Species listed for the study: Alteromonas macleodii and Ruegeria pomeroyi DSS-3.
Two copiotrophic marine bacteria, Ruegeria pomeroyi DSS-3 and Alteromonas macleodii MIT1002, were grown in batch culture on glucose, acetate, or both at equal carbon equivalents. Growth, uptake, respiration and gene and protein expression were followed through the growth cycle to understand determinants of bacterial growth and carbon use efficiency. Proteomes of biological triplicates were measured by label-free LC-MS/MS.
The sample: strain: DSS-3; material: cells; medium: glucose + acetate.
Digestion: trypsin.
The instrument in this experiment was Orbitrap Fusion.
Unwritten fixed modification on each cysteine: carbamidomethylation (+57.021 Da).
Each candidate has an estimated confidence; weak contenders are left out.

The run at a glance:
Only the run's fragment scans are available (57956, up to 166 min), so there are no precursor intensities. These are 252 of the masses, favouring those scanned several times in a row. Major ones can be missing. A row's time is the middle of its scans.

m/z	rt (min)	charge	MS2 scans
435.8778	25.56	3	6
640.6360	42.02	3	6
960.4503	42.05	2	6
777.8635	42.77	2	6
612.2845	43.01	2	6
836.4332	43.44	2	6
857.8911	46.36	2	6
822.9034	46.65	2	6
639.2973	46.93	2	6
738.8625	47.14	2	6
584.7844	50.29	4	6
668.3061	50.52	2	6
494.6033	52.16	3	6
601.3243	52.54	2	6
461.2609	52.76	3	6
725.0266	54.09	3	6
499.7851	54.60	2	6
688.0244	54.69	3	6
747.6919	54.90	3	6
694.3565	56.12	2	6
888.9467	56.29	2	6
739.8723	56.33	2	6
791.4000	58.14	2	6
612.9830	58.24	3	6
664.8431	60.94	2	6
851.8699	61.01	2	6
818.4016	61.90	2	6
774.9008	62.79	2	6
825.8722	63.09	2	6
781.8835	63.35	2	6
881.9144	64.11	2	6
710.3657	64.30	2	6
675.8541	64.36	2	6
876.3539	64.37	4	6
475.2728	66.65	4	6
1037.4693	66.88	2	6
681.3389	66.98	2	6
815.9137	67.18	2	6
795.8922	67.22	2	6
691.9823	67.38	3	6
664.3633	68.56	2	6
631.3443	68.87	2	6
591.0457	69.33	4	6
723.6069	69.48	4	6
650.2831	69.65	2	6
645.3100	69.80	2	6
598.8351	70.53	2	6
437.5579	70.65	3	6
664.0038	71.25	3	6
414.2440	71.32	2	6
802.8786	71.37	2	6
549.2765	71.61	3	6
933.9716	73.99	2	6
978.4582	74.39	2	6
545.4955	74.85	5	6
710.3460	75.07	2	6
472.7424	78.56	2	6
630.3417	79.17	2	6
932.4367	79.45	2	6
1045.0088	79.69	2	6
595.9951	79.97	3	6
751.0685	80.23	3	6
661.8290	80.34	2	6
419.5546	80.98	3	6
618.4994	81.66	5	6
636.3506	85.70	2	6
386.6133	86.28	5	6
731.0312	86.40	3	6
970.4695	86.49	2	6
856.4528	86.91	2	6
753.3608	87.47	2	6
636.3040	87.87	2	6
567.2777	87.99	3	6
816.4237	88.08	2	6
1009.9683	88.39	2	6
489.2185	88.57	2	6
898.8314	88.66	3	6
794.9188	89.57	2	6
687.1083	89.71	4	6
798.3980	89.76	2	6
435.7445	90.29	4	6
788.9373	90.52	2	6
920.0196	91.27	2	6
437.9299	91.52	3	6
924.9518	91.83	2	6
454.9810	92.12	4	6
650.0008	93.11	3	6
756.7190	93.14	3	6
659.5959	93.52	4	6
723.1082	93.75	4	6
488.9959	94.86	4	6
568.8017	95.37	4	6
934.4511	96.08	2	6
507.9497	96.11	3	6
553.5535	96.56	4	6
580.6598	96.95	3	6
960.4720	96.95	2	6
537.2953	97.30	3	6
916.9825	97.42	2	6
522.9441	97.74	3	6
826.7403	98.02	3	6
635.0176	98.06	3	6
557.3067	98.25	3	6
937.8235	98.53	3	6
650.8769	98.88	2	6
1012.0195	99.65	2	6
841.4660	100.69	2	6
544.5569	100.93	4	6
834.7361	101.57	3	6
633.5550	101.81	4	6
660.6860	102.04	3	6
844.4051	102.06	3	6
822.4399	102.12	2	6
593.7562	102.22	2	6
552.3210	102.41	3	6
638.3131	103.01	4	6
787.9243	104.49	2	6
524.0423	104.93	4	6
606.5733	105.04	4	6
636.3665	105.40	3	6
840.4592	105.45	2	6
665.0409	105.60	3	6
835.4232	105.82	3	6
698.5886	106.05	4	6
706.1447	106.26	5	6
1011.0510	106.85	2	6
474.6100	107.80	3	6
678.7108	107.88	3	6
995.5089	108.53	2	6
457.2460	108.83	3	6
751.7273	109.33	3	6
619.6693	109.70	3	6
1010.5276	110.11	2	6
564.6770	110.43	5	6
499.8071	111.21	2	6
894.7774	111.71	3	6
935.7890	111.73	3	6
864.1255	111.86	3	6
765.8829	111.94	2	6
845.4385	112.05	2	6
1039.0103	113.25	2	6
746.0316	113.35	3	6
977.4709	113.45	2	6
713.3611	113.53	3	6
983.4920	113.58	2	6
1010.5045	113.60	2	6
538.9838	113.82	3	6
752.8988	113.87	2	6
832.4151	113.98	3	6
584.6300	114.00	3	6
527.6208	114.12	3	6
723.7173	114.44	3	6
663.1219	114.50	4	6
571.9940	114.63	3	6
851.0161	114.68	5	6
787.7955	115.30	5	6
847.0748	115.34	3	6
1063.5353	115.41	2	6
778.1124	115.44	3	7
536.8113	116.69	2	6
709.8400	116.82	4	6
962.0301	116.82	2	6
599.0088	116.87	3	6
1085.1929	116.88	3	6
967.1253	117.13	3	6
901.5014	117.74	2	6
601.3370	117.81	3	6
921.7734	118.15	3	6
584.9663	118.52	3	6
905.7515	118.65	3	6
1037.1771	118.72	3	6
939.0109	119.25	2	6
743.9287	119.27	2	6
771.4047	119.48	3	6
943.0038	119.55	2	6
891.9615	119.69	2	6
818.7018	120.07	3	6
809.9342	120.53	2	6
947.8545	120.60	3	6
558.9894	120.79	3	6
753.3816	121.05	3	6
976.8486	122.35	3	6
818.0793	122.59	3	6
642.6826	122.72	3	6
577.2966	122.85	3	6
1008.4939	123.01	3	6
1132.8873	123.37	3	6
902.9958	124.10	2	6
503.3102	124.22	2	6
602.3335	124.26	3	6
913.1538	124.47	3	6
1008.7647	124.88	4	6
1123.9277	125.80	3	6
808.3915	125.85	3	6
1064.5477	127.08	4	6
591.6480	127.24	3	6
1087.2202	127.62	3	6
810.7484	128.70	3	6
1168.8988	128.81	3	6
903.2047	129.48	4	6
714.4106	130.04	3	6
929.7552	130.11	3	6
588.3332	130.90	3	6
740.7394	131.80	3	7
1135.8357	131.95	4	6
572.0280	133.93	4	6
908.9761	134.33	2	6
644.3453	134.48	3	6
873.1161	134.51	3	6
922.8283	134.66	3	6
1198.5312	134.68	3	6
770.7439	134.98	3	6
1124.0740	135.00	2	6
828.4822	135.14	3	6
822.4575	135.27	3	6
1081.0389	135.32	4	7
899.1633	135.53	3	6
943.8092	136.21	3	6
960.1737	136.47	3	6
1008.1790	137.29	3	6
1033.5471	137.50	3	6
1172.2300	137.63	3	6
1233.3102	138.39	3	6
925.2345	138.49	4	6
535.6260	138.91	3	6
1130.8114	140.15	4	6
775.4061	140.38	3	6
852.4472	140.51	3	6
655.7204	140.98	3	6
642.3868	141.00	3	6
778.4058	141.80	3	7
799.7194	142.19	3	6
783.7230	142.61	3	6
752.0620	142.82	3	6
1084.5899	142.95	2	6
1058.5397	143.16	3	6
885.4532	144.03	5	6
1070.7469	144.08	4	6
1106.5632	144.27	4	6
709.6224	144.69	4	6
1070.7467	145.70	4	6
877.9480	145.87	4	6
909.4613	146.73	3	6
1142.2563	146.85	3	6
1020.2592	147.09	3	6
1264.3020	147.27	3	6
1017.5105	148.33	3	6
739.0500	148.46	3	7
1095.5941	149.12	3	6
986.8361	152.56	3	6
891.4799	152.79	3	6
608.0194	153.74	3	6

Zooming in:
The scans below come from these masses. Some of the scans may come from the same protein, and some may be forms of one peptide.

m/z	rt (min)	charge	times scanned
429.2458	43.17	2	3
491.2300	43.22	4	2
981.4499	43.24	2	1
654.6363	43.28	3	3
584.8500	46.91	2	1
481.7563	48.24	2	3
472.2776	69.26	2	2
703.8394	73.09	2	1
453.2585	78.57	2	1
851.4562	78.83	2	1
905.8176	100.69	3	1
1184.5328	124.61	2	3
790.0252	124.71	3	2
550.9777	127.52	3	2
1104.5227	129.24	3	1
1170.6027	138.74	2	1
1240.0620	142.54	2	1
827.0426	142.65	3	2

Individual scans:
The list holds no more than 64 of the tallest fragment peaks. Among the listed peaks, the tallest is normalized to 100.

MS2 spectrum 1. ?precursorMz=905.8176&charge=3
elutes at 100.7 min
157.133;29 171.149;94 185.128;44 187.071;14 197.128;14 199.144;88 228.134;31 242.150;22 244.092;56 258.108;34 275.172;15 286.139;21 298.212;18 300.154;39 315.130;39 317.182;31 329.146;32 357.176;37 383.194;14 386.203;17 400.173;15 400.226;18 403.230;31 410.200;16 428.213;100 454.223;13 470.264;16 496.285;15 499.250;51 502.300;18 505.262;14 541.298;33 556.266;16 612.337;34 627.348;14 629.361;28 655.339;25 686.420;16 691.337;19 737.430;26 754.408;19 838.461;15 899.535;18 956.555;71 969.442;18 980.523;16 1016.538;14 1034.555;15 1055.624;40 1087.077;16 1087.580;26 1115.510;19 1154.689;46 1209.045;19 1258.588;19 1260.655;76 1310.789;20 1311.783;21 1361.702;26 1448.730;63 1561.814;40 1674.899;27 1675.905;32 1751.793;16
Fragment matches: no assignments
Likeliest peptide: no peptide assigned

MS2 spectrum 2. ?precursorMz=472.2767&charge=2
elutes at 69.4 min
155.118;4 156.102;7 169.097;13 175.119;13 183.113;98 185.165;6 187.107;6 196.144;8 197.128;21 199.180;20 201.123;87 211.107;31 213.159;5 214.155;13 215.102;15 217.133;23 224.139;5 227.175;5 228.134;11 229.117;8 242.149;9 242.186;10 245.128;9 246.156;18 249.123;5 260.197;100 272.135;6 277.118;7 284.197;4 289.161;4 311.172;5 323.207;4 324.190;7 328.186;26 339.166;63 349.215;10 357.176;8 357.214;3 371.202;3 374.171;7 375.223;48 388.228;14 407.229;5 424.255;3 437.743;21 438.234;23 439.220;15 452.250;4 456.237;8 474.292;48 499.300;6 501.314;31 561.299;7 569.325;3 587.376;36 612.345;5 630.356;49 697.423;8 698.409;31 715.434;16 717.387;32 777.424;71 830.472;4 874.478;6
Fragment matches: y2 +LK (260.197); y3 +D (375.223); y4 +V (474.292); y5 +I (587.376); y6 +Q (715.434); b2 +EV (229.117); b3 +Q (357.176); b5 +IV (569.325); y2-H2O (242.186); y3-H2O (357.214); y6-H2O (697.423); y6-NH3 (698.409); y6-H2O 2+ (349.215); b2-H2O (211.107); b3-H2O (339.166); b4-H2O (452.250); a2 (201.123); internal-IV-CO (185.165); internal-VD-CO (187.107); internal-IV (213.159); internal-QI-CO (214.155); internal-VD (215.102); internal-VQ (228.134); internal-QI (242.149); internal-IVD (328.186)
Likeliest peptide: EVQIVDLK
Conf.: confident, 99%
Another precursor seems to contribute: APFELVNR, charge 2, m/z 473.26; its peaks: b2 (169.097); y1 (175.119); y2 (289.161); y3 (388.228); y4 (501.314); y5 (630.356); y6 (777.424); y7 (874.478)

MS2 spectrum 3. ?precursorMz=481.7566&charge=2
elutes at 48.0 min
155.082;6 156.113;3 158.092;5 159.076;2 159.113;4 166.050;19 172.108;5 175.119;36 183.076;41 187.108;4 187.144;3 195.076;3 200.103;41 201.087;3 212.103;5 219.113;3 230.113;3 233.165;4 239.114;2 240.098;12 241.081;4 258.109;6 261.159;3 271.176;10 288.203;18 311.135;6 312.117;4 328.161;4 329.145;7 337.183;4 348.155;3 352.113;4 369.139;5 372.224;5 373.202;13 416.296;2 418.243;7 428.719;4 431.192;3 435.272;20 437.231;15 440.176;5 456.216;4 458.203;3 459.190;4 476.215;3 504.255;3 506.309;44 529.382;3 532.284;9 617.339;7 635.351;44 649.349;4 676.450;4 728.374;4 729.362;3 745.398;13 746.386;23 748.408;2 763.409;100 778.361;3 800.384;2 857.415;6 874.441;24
Fragment matches: y1 +R (175.119); y2 +I (288.203); y3 +F (435.272); y4 +A (506.309); y5 +E (635.351); y6 +Q (763.409); b2 +AQ (200.103); b3 +Q (328.161); y1-NH3 (158.092); y2-NH3 (271.176); y3-NH3 (418.243); y5-H2O (617.339); y6-H2O (745.398); y6-NH3 (746.386); y6-H2O 2+ (373.202); y7-NH3 (874.441); y7-H2O 2+ (437.231); b2-NH3 (183.076); b3-NH3 (311.135); b4-NH3 (440.176); a2 (172.108); internal-EA (201.087); internal-AF (219.113); internal-QE-CO (230.113); internal-FI-CO (233.165); internal-QE-H2O (240.098); internal-QE (258.109); internal-FI (261.159); internal-QEA (329.145); internal-EAF (348.155); internal-QEAF (476.215)
Likeliest peptide: AQQEAFIR
Conf.: confident, 99%

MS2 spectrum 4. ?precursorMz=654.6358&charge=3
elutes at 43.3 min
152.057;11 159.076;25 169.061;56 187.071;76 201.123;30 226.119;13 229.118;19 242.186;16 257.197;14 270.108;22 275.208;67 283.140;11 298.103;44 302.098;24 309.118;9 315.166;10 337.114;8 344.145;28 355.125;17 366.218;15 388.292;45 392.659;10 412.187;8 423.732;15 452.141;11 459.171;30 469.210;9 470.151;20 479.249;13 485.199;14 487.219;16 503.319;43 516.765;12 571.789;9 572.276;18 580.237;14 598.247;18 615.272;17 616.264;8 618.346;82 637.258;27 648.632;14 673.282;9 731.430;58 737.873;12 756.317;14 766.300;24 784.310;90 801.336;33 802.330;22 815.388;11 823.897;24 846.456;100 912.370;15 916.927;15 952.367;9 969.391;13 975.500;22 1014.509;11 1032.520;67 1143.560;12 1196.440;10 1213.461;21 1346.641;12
Fragment matches: y2 +KK (275.208); y3 +I (388.292); y4 +D (503.319); y5 +D (618.346); y6 +L (731.430); y6 2+ (366.218); y7 +D (846.456); y7 2+ (423.732); y8 +E (975.500); y9 +G (1032.520); y9 2+ (516.765); y12 +GEQ (1346.641); y13 2+ +K (737.873); y15 2+ +GD (823.897); y17 2+ +GE (916.927); b2 +EG (187.071); b7 (673.282); y2-H2O (257.197); y8-H2O 2+ (479.249); y9-H2O (1014.509); y10-NH3 (1143.560); y10-H2O 2+ (571.789); y10-NH3 2+ (572.276); y15-NH3 2+ (815.388); b2-H2O (169.061); b3-H2O (298.103); b4-H2O (355.125); b5-H2O (470.151); b6-H2O (598.247); b8-H2O (784.310); b8-H2O 2+ (392.659); b9-H2O (912.370); b10-H2O (969.391); b10-H2O 2+ (485.199); b12-H2O (1213.461); a2 (159.076); parent-H2O 3+ (648.632); internal-DL-CO (201.123); internal-DL (229.118); internal-IK (242.186); internal-EGD (302.098); internal-KGE (315.166); internal-DLD (344.145); internal-DLDD (459.171)
Likeliest peptide: EGEGDKGEQGEDLDDIKK
Conf.: confident, 99%

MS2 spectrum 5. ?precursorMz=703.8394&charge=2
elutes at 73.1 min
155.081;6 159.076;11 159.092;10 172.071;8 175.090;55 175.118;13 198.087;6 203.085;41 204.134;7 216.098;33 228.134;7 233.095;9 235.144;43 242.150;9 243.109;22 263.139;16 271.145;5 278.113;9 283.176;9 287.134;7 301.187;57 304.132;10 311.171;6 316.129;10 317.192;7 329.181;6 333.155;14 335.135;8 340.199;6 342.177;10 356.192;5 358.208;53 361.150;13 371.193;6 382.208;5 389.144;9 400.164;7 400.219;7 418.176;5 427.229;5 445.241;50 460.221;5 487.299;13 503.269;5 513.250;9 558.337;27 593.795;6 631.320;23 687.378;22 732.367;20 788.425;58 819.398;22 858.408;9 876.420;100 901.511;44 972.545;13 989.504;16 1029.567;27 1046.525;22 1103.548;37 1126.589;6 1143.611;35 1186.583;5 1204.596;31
Fragment matches: y2 +GK (204.134); y3 +P (301.187); y4 +G (358.208); y5 +S (445.241); y6 +W (631.320); y7 +T (732.367); y8 +S (819.398); y9 +G (876.420); y10 +L (989.504); y11 +G (1046.525); y12 +G (1103.548); y13 +T (1204.596); b2 +AM (203.085); b3 +T (304.132); b4 +G (361.150); b5 +G (418.176); y3-H2O (283.176); y4-H2O (340.199); y5-H2O (427.229); y9-H2O (858.408); y13-H2O (1186.583); y13-H2O 2+ (593.795); b5-H2O (400.164); b6-H2O (513.250); a2 (175.090); internal-GP (155.081); internal-TG (159.076); internal-TGG-H2O (198.087); internal-TGG (216.098); internal-GGL (228.134); internal-MT (233.095); internal-TGGL (329.181); imm(W) (159.092)
Likeliest peptide: AMTGGLGSTWSGPGK
Conf.: confident, 99%
Another precursor seems to contribute: VYNGALTEAGLAAR, charge 2, m/z 703.37; its peaks: y1 (175.118); b2 (263.139); y3 (317.192); y5 (487.299); y6 (558.337); y7 (687.378); y8 (788.425); y9 (901.511); y10 (972.545); y11 (1029.567); y12 (1143.611)

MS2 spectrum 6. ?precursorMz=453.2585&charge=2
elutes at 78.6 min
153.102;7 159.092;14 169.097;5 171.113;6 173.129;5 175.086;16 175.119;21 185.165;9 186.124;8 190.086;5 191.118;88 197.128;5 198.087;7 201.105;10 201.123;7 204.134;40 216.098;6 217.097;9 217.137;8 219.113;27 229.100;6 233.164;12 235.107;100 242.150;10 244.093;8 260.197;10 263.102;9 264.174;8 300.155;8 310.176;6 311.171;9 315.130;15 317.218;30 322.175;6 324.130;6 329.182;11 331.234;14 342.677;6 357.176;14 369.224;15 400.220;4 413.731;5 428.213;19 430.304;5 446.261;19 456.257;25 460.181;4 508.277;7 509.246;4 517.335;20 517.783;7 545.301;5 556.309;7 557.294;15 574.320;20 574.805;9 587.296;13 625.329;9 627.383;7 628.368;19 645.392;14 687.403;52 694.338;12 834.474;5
Fragment matches: y2 +LK (260.197); y3 +A (331.234); y4 +D (446.261); y5 +Q (574.320); y6 +L (687.403); y7 +F (834.474); b2 +AF (219.113); y5-H2O (556.309); y5-NH3 (557.294); b2-H2O (201.105); a2 (191.118); internal-DAL (300.155); internal-QDA (315.130); internal-LQD (357.176); internal-LQDA (428.213)
Likeliest peptide: AFLQDALK
Conf.: confident, 99%
Another precursor seems to contribute: DFQSIIGK, charge 2, m/z 454.25; its peaks: y2 (204.134); b2 (263.102); y3 (317.218); y4 (430.304); y5 (517.335); y6 (645.392)

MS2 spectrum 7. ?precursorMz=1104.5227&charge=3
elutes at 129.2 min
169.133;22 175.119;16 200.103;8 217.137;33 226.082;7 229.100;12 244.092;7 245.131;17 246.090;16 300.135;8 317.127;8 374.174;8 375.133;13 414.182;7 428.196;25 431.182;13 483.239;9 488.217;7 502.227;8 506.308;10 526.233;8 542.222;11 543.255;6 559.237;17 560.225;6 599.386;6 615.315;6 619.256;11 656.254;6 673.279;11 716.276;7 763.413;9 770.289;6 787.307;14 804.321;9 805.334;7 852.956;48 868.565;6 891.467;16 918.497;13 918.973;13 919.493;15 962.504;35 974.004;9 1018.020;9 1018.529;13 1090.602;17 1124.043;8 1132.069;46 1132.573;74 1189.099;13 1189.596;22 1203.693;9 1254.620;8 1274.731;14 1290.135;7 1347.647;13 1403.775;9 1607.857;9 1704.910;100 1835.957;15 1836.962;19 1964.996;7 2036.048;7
Compared with scan 3, the neutral mass is about 2349.05 Da heavier. The peaks in common include that scan's y1, y4 and y6.
Fragment matches: y1 +R (175.119); y4 +AFI (506.308); y6 +QE (763.413); y7 +Q (891.467); y8 +A (962.504); y9 +K (1090.602); y10 +L (1203.693); y11 +A (1274.731); y12 +E (1403.775); y14 +GF (1607.857); y15 +P (1704.910); y15 2+ (852.956); y16 +M (1835.957); y18 2+ +AQ (1018.020); y20 2+ +PM (1132.069); y21 2+ +N (1189.099); y22 2+ +M (1254.620); y23 2+ +A (1290.135); b2 +LM (245.131); b3 +E (374.174); b4 +N (488.217); b5 +M (619.256); y17-NH3 2+ (974.004); b6-NH3 (716.276); b7-NH3 (787.307); a2 (217.137); internal-AQ (200.103); internal-EN-H2O (226.082); internal-PM (229.100); internal-EN (244.092); internal-NM (246.090); internal-PMA (300.135); internal-MNA (317.127); internal-MEN (375.133); internal-AMNP (414.182); internal-PMAQ (428.196); internal-PGFEA (502.227); internal-PMAQM (559.237); internal-PGFEAL (615.315); y18 2+ isotope (1018.529); y20 2+ isotope (1132.573); y21 2+ isotope (1189.596); y16 isotope (1836.962)
Likeliest peptide: LMENMNAMNPMAQMPGFEALKAQQEAFIR
Conf.: confident, 99%

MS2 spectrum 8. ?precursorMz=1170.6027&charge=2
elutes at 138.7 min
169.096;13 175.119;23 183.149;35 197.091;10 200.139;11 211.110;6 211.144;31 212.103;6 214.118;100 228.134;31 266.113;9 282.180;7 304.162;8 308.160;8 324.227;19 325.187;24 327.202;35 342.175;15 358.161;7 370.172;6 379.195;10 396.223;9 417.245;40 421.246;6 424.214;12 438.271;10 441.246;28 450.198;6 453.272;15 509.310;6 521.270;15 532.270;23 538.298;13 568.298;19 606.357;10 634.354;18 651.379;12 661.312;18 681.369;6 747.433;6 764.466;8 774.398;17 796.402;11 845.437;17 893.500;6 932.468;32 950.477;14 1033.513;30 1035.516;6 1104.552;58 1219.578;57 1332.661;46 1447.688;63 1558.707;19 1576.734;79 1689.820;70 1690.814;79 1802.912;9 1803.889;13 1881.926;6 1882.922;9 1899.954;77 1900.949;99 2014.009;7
Fragment matches: y1 +R (175.119); y2 +E (304.162); y3 +L (417.245); y4 +D (532.270); y5 +E (661.312); y6 +L (774.398); y7 +A (845.437); y8 +S (932.468); y9 +T (1033.513); y10 +A (1104.552); y11 +D (1219.578); y12 +L (1332.661); y13 +D (1447.688); y14 +E (1576.734); y15 +L (1689.820); y16 +I (1802.912); y17 +P (1899.954); y17 2+ (950.477); y18 +N (2014.009); b2 +VN (214.118); b3 +L (327.202); b4 +N (441.246); b5 +P (538.298); b6 +I (651.379); b7 +L (764.466); b8 +E (893.500); y14-H2O (1558.707); y17-H2O (1881.926); y17-NH3 (1882.922); b2-NH3 (197.091); b4-NH3 (424.214); b5-NH3 (521.270); b6-NH3 (634.354); b7-NH3 (747.433); internal-PI-CO (183.149); internal-NL-CO (200.139); internal-PI (211.144); internal-NP (212.103); internal-NL (228.134); internal-PIL (324.227); internal-LNP (325.187); internal-NLN (342.175); internal-LED (358.161); internal-LNPI (438.271); internal-PILE (453.272); internal-PILED (568.298); y15 isotope (1690.814); y17 isotope (1900.949)
Likeliest peptide: VNLNPILEDLDATSALEDLER
Conf.: confident, 99%

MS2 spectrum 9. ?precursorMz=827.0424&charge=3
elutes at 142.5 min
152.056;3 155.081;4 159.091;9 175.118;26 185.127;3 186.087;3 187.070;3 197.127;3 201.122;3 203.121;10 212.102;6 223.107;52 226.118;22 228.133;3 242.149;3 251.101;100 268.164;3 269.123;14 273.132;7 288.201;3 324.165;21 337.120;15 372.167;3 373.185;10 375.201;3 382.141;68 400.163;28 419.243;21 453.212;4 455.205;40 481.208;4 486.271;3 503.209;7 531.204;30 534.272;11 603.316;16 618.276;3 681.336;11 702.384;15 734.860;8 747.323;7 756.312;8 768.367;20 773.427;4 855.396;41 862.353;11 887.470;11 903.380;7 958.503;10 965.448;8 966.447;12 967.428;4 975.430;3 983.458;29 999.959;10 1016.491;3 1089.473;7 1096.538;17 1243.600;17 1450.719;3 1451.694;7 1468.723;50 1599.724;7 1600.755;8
Fragment matches: y1 +R (175.118); y2 +L (288.201); y3 +M (419.243); y4 +D (534.272); y5 +F (681.336); y6 +S (768.367); y7 +S (855.396); y8 +Q (983.458); y9 +L (1096.538); y10 +F (1243.600); y12 +PQ (1468.723); y12 2+ (734.860); y18 2+ (999.959); b2 +SY (251.101); b3 +M (382.141); b4 +V (481.208); y8-H2O (965.448); y12-H2O (1450.719); y12-NH3 (1451.694); b9-H2O (862.353); a2 (223.107); a4 (453.212); internal-PG (155.081); internal-VP (197.127); internal-PGG (212.102); internal-PQ (226.118); internal-LQ (242.149); internal-PGGG (269.123); internal-PQF (373.185); internal-PGGGM (400.163); internal-PQFL (486.271); internal-PGGGMM (531.204)
Likeliest peptide: SYMVPGGGMMPQFLQSSFDMLR
Conf.: probable, 90%

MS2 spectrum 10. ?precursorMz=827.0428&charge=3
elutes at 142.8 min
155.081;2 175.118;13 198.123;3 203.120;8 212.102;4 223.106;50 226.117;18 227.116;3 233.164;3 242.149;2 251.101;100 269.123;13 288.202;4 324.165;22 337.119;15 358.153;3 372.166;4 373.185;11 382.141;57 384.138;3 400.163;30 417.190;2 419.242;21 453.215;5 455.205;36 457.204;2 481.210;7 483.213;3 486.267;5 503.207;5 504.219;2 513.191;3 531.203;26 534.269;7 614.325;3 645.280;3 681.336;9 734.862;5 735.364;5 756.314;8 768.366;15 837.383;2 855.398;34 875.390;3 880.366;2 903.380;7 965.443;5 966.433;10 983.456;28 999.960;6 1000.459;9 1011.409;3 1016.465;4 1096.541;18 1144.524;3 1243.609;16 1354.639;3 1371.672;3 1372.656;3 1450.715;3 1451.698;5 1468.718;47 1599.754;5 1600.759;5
Same precursor as scan 9 and at about the same time. The peaks in common include scan 9's y6, y7, y8, y9, y10, y12, y12 2+ and y18 2+.
Fragment matches: y1 +R (175.118); y2 +L (288.202); y3 +M (419.242); y4 +D (534.269); y5 +F (681.336); y6 +S (768.366); y7 +S (855.398); y8 +Q (983.456); y9 +L (1096.541); y10 +F (1243.609); y11 +Q (1371.672); y12 +P (1468.718); y12 2+ (734.862); y13 +M (1599.754); y18 2+ (999.960); b2 +SY (251.101); b3 +M (382.141); b4 +V (481.210); b9 (880.366); b10 +M (1011.409); y7-H2O (837.383); y8-H2O (965.443); y8-NH3 (966.433); y11-NH3 (1354.639); y12-H2O (1450.715); y12-NH3 (1451.698); a2 (223.106); a4 (453.215); internal-PG (155.081); internal-PQ-CO (198.123); internal-PGG (212.102); internal-PQ (226.117); internal-LQ (242.149); internal-PGGG (269.123); internal-PQF (373.185); internal-PGGGM (400.163); internal-PQFL (486.267); internal-PGGGMM (531.203); internal-PQFLQ (614.325); y12 2+ isotope (735.364); y18 2+ isotope (1000.459); y13 isotope (1600.759)
Likeliest peptide: SYMVPGGGMMPQFLQSSFDMLR
Conf.: probable, 90%

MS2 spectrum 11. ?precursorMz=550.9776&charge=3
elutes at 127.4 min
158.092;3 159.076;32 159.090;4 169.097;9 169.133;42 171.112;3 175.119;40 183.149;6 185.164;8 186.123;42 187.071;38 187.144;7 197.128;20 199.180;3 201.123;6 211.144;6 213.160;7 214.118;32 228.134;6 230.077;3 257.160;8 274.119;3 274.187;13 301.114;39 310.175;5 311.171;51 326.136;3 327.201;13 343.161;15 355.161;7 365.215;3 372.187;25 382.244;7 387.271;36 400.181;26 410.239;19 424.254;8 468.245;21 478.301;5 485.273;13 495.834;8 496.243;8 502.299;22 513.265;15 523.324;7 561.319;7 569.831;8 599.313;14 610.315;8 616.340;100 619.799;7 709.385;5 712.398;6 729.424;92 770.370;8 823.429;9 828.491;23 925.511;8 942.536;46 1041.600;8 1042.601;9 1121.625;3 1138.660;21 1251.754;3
Fragment matches: y1 +R (175.119); y2 +V (274.187); y3 +L (387.271); y4 +D (502.299); y5 +N (616.340); y6 +L (729.424); y6 2+ (365.215); y7 +V (828.491); y8 +N (942.536); y9 +V (1041.600); y10 +P (1138.660); y10 2+ (569.831); b2 +GE (187.071); b3 +N (301.114); b4 +V (400.181); b5 +L (513.265); b6 +P (610.315); b7 +V (709.385); b8 +N (823.429); y1-NH3 (158.092); y2-NH3 (257.160); y4-NH3 (485.273); y5-NH3 (599.313); y6-NH3 (712.398); y8-NH3 (925.511); y10-NH3 (1121.625); y10-NH3 2+ (561.319); b5-NH3 (496.243); a2 (159.076); a4 (372.187); internal-PV-CO (169.133); internal-LP-CO (183.149); internal-VL-CO (185.164); internal-NV-CO (186.123); internal-PV (197.128); internal-LP (211.144); internal-VL (213.160); internal-NV (214.118); internal-LN (228.134); internal-ND (230.077); internal-PVN (311.171); internal-NVL (327.201); internal-ENV (343.161); internal-PVNV (410.239); internal-NVLP (424.254); internal-PVNVL (523.324); y9 isotope (1042.601)
Likeliest peptide: GENVLPVNVLNDLVR
Conf.: confident, 99%

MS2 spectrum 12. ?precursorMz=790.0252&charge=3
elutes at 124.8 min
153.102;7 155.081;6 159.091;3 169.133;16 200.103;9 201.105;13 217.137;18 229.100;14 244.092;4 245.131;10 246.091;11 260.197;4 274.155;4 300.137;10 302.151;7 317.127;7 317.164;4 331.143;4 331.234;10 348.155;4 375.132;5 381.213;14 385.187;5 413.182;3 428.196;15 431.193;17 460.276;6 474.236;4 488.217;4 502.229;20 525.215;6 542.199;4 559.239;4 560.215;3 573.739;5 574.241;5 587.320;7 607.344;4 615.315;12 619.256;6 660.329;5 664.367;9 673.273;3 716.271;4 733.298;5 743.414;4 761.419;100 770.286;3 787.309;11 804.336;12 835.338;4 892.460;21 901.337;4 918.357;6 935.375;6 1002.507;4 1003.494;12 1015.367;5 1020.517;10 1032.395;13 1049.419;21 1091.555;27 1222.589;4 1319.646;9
Against scan 7, the neutral mass is about 943.49 Da lighter. Shared peaks include that scan's b2, b4 and b5. Moved by the same mass: that scan's y10 to 260.197 (y2 here), y11 to 331.234 (y3 here), y12 to 460.276 (y4 here), y14 to 664.367 (y6 here), y15 to 761.419 (y7 here).
Fragment matches: y2 +LK (260.197); y3 +A (331.234); y4 +E (460.276); y5 +F (607.344); y6 +G (664.367); y7 +P (761.419); y7 2+ (381.213); y8 +M (892.460); y9 +Q (1020.517); y10 +A (1091.555); y11 +M (1222.589); y12 +P (1319.646); y12 2+ (660.329); b2 +LM (245.131); b4 +EN (488.217); b5 +M (619.256); b6 +N (733.298); b7 +A (804.336); b8 +M (935.375); b9 +N (1049.419); y7-H2O (743.414); y9-H2O (1002.507); y9-NH3 (1003.494); b6-NH3 (716.271); b7-NH3 (787.309); b8-NH3 (918.357); b9-NH3 (1032.395); a2 (217.137); internal-PG (155.081); internal-AQ (200.103); internal-PM-CO (201.105); internal-PM (229.100); internal-EN (244.092); internal-NM (246.091); internal-PMA (300.137); internal-PGF (302.151); internal-MNA (317.127); internal-MAQ (331.143); internal-FEA (348.155); internal-MEN (375.132); internal-PMAQ (428.196); internal-PGFE (431.193); internal-PGFEA (502.229); internal-PMAQM (559.239); internal-PGFEAL (615.315)
Likeliest peptide: LMENMNAMNPMAQMPGFEALK
Conf.: confident, 99%

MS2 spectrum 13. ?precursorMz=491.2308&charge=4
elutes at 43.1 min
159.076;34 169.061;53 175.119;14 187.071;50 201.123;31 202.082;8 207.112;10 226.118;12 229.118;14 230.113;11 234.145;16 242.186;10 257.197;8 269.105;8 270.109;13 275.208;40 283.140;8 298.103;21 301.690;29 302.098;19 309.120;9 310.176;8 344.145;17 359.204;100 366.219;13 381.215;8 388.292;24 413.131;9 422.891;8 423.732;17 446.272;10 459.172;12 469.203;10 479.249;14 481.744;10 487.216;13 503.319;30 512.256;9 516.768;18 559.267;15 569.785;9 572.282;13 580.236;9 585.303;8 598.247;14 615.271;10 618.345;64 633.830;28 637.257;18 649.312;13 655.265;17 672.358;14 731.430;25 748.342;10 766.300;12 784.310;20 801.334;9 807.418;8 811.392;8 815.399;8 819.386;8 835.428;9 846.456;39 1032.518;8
Same neutral mass as scan 4, in a different charge state and at about the same time. Shared peaks include that scan's y4, y5, y6, y6 2+, y7, y7 2+, y9 and y9 2+.
Fragment matches: y2 +KK (275.208); y3 +I (388.292); y4 +D (503.319); y5 +D (618.345); y6 +L (731.430); y6 2+ (366.219); y7 +D (846.456); y7 2+ (423.732); y9 +GE (1032.518); y9 2+ (516.768); b2 +EG (187.071); y2-H2O (257.197); y8-H2O 2+ (479.249); y10-NH3 2+ (572.282); b2-H2O (169.061); b3-H2O (298.103); b6-H2O (598.247); b7-H2O (655.265); b8-H2O (784.310); a2 (159.076); internal-DL-CO (201.123); internal-DL (229.118); internal-IK (242.186); internal-EGD (302.098); internal-DLD (344.145); internal-DLDD (459.172)
Likeliest peptide: EGEGDKGEQGEDLDDIKK
Conf.: probable, 90%

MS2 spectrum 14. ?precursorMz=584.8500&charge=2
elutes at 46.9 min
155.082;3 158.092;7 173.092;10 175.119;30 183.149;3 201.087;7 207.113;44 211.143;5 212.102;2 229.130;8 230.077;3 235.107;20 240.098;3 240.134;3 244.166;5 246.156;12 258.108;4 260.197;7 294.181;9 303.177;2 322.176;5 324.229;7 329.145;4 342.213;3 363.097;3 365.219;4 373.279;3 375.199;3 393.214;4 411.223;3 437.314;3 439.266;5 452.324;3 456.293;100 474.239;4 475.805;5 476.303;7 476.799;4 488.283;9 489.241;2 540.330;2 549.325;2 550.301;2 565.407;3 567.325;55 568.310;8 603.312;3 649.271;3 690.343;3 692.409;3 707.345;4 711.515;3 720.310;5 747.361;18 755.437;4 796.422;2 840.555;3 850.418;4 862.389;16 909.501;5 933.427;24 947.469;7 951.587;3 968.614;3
Fragment matches: y2 +IK (260.197); y3 +L (373.279); y6 +KPL (711.515); y7 +E (840.555); y8 +Q (968.614); y9 2+ +E (549.325); b2 +AE (201.087); b3 +Q (329.145); b7 (796.422); b8 +L (909.501); y8-NH3 (951.587); y8-H2O 2+ (475.805); y8-NH3 2+ (476.303); y9-H2O 2+ (540.330); a2 (173.092)
Likeliest peptide: AEQEKPLLIK
Conf.: probable, 90%
Another precursor seems to contribute: AYADGSDLEAR, charge 2, m/z 584.27; its peaks: y1 (175.119); b2 (235.107); y2 (246.156); y3 (375.199); y4 (488.283); y5 (603.312); y6 (690.343); y7 (747.361); y8 (862.389); y9 (933.427)

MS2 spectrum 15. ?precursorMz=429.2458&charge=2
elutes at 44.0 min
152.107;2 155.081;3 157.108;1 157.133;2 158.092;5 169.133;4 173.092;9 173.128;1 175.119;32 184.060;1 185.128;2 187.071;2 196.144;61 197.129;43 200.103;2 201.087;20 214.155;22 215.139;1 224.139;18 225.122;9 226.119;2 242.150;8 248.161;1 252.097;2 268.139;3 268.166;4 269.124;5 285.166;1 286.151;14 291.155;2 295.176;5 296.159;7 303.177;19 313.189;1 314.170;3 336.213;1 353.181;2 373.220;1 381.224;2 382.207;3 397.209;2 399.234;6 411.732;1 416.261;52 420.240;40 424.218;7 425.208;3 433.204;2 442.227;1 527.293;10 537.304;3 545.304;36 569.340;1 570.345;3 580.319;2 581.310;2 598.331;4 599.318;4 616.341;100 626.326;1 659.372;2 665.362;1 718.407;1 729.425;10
Fragment matches: y1 +R (175.119); y2 +Q (303.177); y3 +L (416.261); y4 +E (545.304); y5 +A (616.341); y6 +L (729.425); b2 +QL (242.150); b3 +A (313.189); b4 +E (442.227); y1-H2O (157.108); y1-NH3 (158.092); y2-H2O (285.166); y2-NH3 (286.151); y3-NH3 (399.234); y4-H2O (527.293); y5-H2O (598.331); y5-NH3 (599.318); b2-H2O (224.139); b2-NH3 (225.122); b3-H2O (295.176); b3-NH3 (296.159); b4-H2O (424.218); b5-H2O (537.304); b6-H2O (665.362); a2 (214.155); parent-H2O 2+ (420.240); internal-LA-CO (157.133); internal-AE-CO (173.092); internal-LA (185.128); internal-AE (201.087); internal-LAE (314.170)
Likeliest peptide: QLAELQR
Conf.: confident, 99%

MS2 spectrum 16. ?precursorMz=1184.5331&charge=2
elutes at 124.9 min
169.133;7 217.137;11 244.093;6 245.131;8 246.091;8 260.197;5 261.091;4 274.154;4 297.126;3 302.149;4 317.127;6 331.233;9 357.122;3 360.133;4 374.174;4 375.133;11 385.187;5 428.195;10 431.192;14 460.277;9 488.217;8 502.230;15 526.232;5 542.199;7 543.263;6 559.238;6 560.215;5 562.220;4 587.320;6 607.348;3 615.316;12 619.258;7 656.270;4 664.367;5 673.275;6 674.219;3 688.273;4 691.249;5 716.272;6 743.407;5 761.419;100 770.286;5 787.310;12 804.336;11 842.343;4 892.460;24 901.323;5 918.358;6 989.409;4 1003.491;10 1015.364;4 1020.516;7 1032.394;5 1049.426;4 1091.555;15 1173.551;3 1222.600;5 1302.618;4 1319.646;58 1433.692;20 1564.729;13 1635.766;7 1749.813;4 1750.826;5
Same neutral mass as scan 12, in a different charge state and at about the same time. Shared peaks include that scan's y5, y6, y7, y8, y9, y10, y11 and y12.
Fragment matches: y2 +LK (260.197); y3 +A (331.233); y4 +E (460.277); y5 +F (607.348); y6 +G (664.367); y7 +P (761.419); y8 +M (892.460); y9 +Q (1020.516); y10 +A (1091.555); y11 +M (1222.600); y12 +P (1319.646); y13 +N (1433.692); y14 +M (1564.729); y15 +A (1635.766); y16 +N (1749.813); b2 +LM (245.131); b3 +E (374.174); b4 +N (488.217); b5 +M (619.258); b7 +NA (804.336); b9 +MN (1049.426); y7-H2O (743.407); y9-NH3 (1003.491); y12-NH3 (1302.618); b6-NH3 (716.272); b7-NH3 (787.310); b8-NH3 (918.358); b9-NH3 (1032.394); a2 (217.137); internal-EN (244.093); internal-NM (246.091); internal-ME (261.091); internal-PGF (302.149); internal-MNA (317.127); internal-MEN-H2O (357.122); internal-NMN (360.133); internal-MEN (375.133); internal-PMAQ (428.195); internal-PGFE (431.192); internal-PGFEA (502.230); internal-PMAQM (559.238); internal-PGFEAL (615.316); y16 isotope (1750.826)
Likeliest peptide: LMENMNAMNPMAQMPGFEALK
Conf.: confident, 99%

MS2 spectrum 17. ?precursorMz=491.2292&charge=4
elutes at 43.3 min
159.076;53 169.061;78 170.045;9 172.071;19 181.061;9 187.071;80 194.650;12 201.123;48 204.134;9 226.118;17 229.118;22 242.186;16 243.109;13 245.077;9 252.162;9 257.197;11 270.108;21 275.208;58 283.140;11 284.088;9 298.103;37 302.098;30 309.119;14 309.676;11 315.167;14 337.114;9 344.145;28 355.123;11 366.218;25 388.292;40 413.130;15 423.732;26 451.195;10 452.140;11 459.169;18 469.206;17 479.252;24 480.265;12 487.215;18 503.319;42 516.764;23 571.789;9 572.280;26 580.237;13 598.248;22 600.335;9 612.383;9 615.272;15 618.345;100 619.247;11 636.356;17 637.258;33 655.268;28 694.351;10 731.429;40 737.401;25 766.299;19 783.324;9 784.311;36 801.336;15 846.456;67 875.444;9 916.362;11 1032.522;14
Same neutral mass as scan 4, in a different charge state and at about the same time. Recurring here: scan 4's y4, y5, y6, y6 2+, y7, y7 2+, y9 and y9 2+.
Fragment matches: y2 +KK (275.208); y3 +I (388.292); y3 2+ (194.650); y4 +D (503.319); y4 2+ (252.162); y5 +D (618.345); y5 2+ (309.676); y6 +L (731.429); y6 2+ (366.218); y7 +D (846.456); y7 2+ (423.732); y9 +GE (1032.522); y9 2+ (516.764); b2 +EG (187.071); y2-H2O (257.197); y5-H2O (600.335); y8-H2O 2+ (479.252); y10-H2O 2+ (571.789); y10-NH3 2+ (572.280); b2-H2O (169.061); b3-H2O (298.103); b4-H2O (355.123); b6-H2O (598.248); b7-H2O (655.268); b8-H2O (784.311); a2 (159.076); internal-DL-CO (201.123); internal-DL (229.118); internal-IK (242.186); internal-ED (245.077); internal-EGD-H2O (284.088); internal-EGD (302.098); internal-KGE (315.167); internal-DLD (344.145); internal-DLDD (459.169)
Likeliest peptide: EGEGDKGEQGEDLDDIKK
Conf.: probable, 90%

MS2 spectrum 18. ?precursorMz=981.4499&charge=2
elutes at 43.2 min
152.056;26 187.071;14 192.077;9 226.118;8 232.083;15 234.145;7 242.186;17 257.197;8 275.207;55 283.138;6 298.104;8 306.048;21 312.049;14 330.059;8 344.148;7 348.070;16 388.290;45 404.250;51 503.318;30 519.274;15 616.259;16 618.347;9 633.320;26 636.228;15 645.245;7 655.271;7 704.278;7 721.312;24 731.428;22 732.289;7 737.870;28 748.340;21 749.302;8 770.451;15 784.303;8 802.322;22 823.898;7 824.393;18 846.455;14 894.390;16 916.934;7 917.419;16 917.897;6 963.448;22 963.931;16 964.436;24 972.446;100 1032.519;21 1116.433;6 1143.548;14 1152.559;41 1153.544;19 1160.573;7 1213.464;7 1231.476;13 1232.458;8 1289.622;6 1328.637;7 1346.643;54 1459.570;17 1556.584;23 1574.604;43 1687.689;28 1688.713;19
The same neutral mass as scan 4, in a different charge state and at about the same time. Shared peaks include that scan's y5, y6, y7, y9, y12, y13 2+, y15 2+ and y17 2+.
Fragment matches: y2 +KK (275.207); y3 +I (388.290); y4 +D (503.318); y5 +D (618.347); y6 +L (731.428); y7 +D (846.455); y9 +GE (1032.519); y10 +Q (1160.573); y11 +E (1289.622); y12 +G (1346.643); y13 2+ +K (737.870); y15 2+ +GD (823.898); y17 2+ +GE (916.934); b2 +EG (187.071); b6 (616.259); b8 +GE (802.322); b11 +QGE (1116.433); b12 +D (1231.476); b14 +LD (1459.570); b15 +D (1574.604); b16 +I (1687.689); y2-H2O (257.197); y10-NH3 (1143.548); y12-H2O (1328.637); b3-H2O (298.104); b7-H2O (655.271); b8-H2O (784.303); b12-H2O (1213.464); b15-H2O (1556.584); parent-H2O 2+ (972.446); internal-IK (242.186)
Likeliest peptide: EGEGDKGEQGEDLDDIKK
Conf.: confident, 99%

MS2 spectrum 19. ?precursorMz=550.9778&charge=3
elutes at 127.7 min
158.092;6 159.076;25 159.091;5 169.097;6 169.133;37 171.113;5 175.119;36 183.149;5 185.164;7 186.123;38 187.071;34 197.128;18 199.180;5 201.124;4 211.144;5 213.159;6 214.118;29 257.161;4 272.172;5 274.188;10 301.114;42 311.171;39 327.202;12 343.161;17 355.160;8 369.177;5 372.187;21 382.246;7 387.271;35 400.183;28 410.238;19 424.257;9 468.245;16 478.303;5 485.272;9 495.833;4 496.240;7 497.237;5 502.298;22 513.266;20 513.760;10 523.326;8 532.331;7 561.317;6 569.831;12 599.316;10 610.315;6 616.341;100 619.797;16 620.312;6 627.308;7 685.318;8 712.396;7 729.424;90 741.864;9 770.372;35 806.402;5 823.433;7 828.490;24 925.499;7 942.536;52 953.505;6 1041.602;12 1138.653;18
The same precursor as scan 11 and at about the same time. Shared peaks include that scan's y4, y5, y6, y7, y8, y9, y10 and y10 2+.
Fragment matches: y1 +R (175.119); y2 +V (274.188); y3 +L (387.271); y4 +D (502.298); y5 +N (616.341); y6 +L (729.424); y7 +V (828.490); y8 +N (942.536); y9 +V (1041.602); y10 +P (1138.653); y10 2+ (569.831); b2 +GE (187.071); b3 +N (301.114); b4 +V (400.183); b5 +L (513.266); b6 +P (610.315); b8 +VN (823.433); y1-NH3 (158.092); y2-NH3 (257.161); y4-NH3 (485.272); y5-NH3 (599.316); y6-NH3 (712.396); y10-NH3 2+ (561.317); b5-NH3 (496.240); b8-NH3 (806.402); a2 (159.076); a4 (372.187); internal-PV-CO (169.133); internal-LP-CO (183.149); internal-VL-CO (185.164); internal-NV-CO (186.123); internal-PV (197.128); internal-LP (211.144); internal-VL (213.159); internal-NV (214.118); internal-PVN (311.171); internal-NVL (327.202); internal-ENV (343.161); internal-PVNV (410.238); internal-NVLP (424.257); internal-PVNVL (523.326)
Likeliest peptide: GENVLPVNVLNDLVR
Conf.: confident, 99%

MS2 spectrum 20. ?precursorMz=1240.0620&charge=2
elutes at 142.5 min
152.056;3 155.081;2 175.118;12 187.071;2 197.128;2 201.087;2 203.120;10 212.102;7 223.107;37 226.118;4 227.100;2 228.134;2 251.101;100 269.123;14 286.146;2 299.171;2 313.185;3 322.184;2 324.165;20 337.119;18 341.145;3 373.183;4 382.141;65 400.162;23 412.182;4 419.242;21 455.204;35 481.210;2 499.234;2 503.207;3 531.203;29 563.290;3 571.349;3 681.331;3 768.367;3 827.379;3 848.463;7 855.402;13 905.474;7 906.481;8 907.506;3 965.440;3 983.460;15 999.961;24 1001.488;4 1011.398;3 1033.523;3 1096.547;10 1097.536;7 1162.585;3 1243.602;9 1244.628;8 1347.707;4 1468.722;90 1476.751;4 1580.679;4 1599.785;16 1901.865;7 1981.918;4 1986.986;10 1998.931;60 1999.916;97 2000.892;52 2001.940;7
The same neutral mass as scan 10, at another charge and at about the same time. Shared peaks include that scan's y5, y6, y7, y8, y9, y10, y12 and y18 2+.
Fragment matches: y1 +R (175.118); y3 +ML (419.242); y5 +FD (681.331); y6 +S (768.367); y7 +S (855.402); y8 +Q (983.460); y9 +L (1096.547); y10 +F (1243.602); y12 +PQ (1468.722); y17 (1901.865); y18 +P (1998.931); y18 2+ (999.961); b2 +SY (251.101); b3 +M (382.141); b4 +V (481.210); b10 (1011.398); y8-H2O (965.440); a2 (223.107); internal-PG (155.081); internal-VP (197.128); internal-PGG (212.102); internal-PQ (226.118); internal-PGGG (269.123); internal-PQF (373.183); internal-PGGGM (400.162); internal-PGGGMM (531.203)
Likeliest peptide: SYMVPGGGMMPQFLQSSFDMLR
Conf.: confident, 99%

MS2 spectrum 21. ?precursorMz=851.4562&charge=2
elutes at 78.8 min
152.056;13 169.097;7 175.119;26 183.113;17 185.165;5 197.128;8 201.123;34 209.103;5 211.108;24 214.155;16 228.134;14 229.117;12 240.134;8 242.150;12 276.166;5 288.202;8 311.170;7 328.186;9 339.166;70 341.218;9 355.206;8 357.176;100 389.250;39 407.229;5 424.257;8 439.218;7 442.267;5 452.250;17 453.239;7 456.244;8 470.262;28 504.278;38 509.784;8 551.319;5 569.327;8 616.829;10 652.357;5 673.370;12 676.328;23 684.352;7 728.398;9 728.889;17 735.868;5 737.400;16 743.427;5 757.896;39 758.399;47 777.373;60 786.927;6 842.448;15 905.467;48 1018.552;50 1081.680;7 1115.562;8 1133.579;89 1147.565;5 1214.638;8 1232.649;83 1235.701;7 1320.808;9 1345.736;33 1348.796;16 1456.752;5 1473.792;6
Compared with scan 2, this peptide measures about 758.36 Da heavier. Shared peaks include scan 2's b2, b3 and b5. Shifted by that mass: that scan's y2 to 1018.552 (y9 here), y3 to 1133.579 (y10 here), y4 to 1232.649 (y11 here), y5 to 1345.736 (y12 here), y6 to 1473.792 (y13 here).
Fragment matches: y1 +R (175.119); y2 +T (276.166); y3 +L (389.250); y4 +D (504.278); y6 +GD (676.328); y7 +T (777.373); y8 +K (905.467); y8 2+ (453.239); y9 +L (1018.552); y9 2+ (509.784); y10 +D (1133.579); y11 +V (1232.649); y11 2+ (616.829); y12 +I (1345.736); y12 2+ (673.370); y13 +Q (1473.792); y13 2+ (737.400); y14 2+ +V (786.927); b2 +EV (229.117); b3 +Q (357.176); b4 +I (470.262); b5 +V (569.327); b6 +D (684.352); y10-H2O (1115.562); y11-H2O (1214.638); y13-NH3 (1456.752); y13-H2O 2+ (728.398); y13-NH3 2+ (728.889); b2-H2O (211.108); b3-H2O (339.166); b4-H2O (452.250); b5-H2O (551.319); a2 (201.123); a4 (442.267); parent-H2O 2+ (842.448); internal-QI-CO (214.155); internal-VQ (228.134); internal-QI (242.150); internal-IVD (328.186); internal-VQI (341.218); internal-QIVD (456.244)
Likeliest peptide: EVQIVDLKTGDDLTR
Conf.: confident, 99%

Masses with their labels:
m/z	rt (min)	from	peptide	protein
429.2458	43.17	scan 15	QLAELQR	Polyhydroxyalkanoate synthesis repressor PhaR (Q5LTW6)
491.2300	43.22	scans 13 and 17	EGEGDKGEQGEDLDDIKK	Polyhydroxyalkanoate synthesis repressor PhaR (Q5LTW6)
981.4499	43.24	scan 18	EGEGDKGEQGEDLDDIKK	Polyhydroxyalkanoate synthesis repressor PhaR (Q5LTW6)
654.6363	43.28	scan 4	EGEGDKGEQGEDLDDIKK	Polyhydroxyalkanoate synthesis repressor PhaR (Q5LTW6)
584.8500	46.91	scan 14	AEQEKPLLIK	Polyhydroxyalkanoate synthesis repressor PhaR (Q5LTW6)
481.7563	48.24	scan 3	AQQEAFIR	Polyhydroxyalkanoate synthesis repressor PhaR (Q5LTW6)
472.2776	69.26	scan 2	EVQIVDLK	Polyhydroxyalkanoate synthesis repressor PhaR (Q5LTW6)
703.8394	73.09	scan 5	AMTGGLGSTWSGPGK	Polyhydroxyalkanoate synthesis repressor PhaR (Q5LTW6)
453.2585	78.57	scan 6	AFLQDALK	luxR-1
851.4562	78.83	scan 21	EVQIVDLKTGDDLTR	Polyhydroxyalkanoate synthesis repressor PhaR (Q5LTW6)
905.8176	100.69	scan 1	unassigned	-
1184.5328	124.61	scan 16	LMENMNAMNPMAQMPGFEALK	Polyhydroxyalkanoate synthesis repressor PhaR (Q5LTW6)
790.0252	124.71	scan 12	LMENMNAMNPMAQMPGFEALK	Polyhydroxyalkanoate synthesis repressor PhaR (Q5LTW6)
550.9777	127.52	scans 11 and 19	GENVLPVNVLNDLVR	Polyhydroxyalkanoate synthesis repressor PhaR (Q5LTW6)
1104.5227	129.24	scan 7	LMENMNAMNPMAQMPGFEALKAQQEAFIR	Polyhydroxyalkanoate synthesis repressor PhaR (Q5LTW6)
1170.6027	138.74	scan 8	VNLNPILEDLDATSALEDLER	luxR-1
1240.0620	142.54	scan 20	SYMVPGGGMMPQFLQSSFDMLR	Polyhydroxyalkanoate synthesis repressor PhaR (Q5LTW6)
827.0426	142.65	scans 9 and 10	SYMVPGGGMMPQFLQSSFDMLR	Polyhydroxyalkanoate synthesis repressor PhaR (Q5LTW6)

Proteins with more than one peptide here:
- Scans 2, 3, 4, 5, 7, 9, 10, 11, 12, 13, 14, 15, 16, 17, 18, 19, 20 and 21: 11 peptides of Polyhydroxyalkanoate synthesis repressor PhaR (SPO1294, Q5LTW6). These scans cover residues 2-11, 41-55, 69-105 and 111-179 of its 185 residues.
- Scans 6 and 8: 2 peptides of Autoinducer-binding transcriptional regulator LuxR (luxR-1, Q5LXF5). These scans cover residues 5-25 and 100-107 of its 239 residues.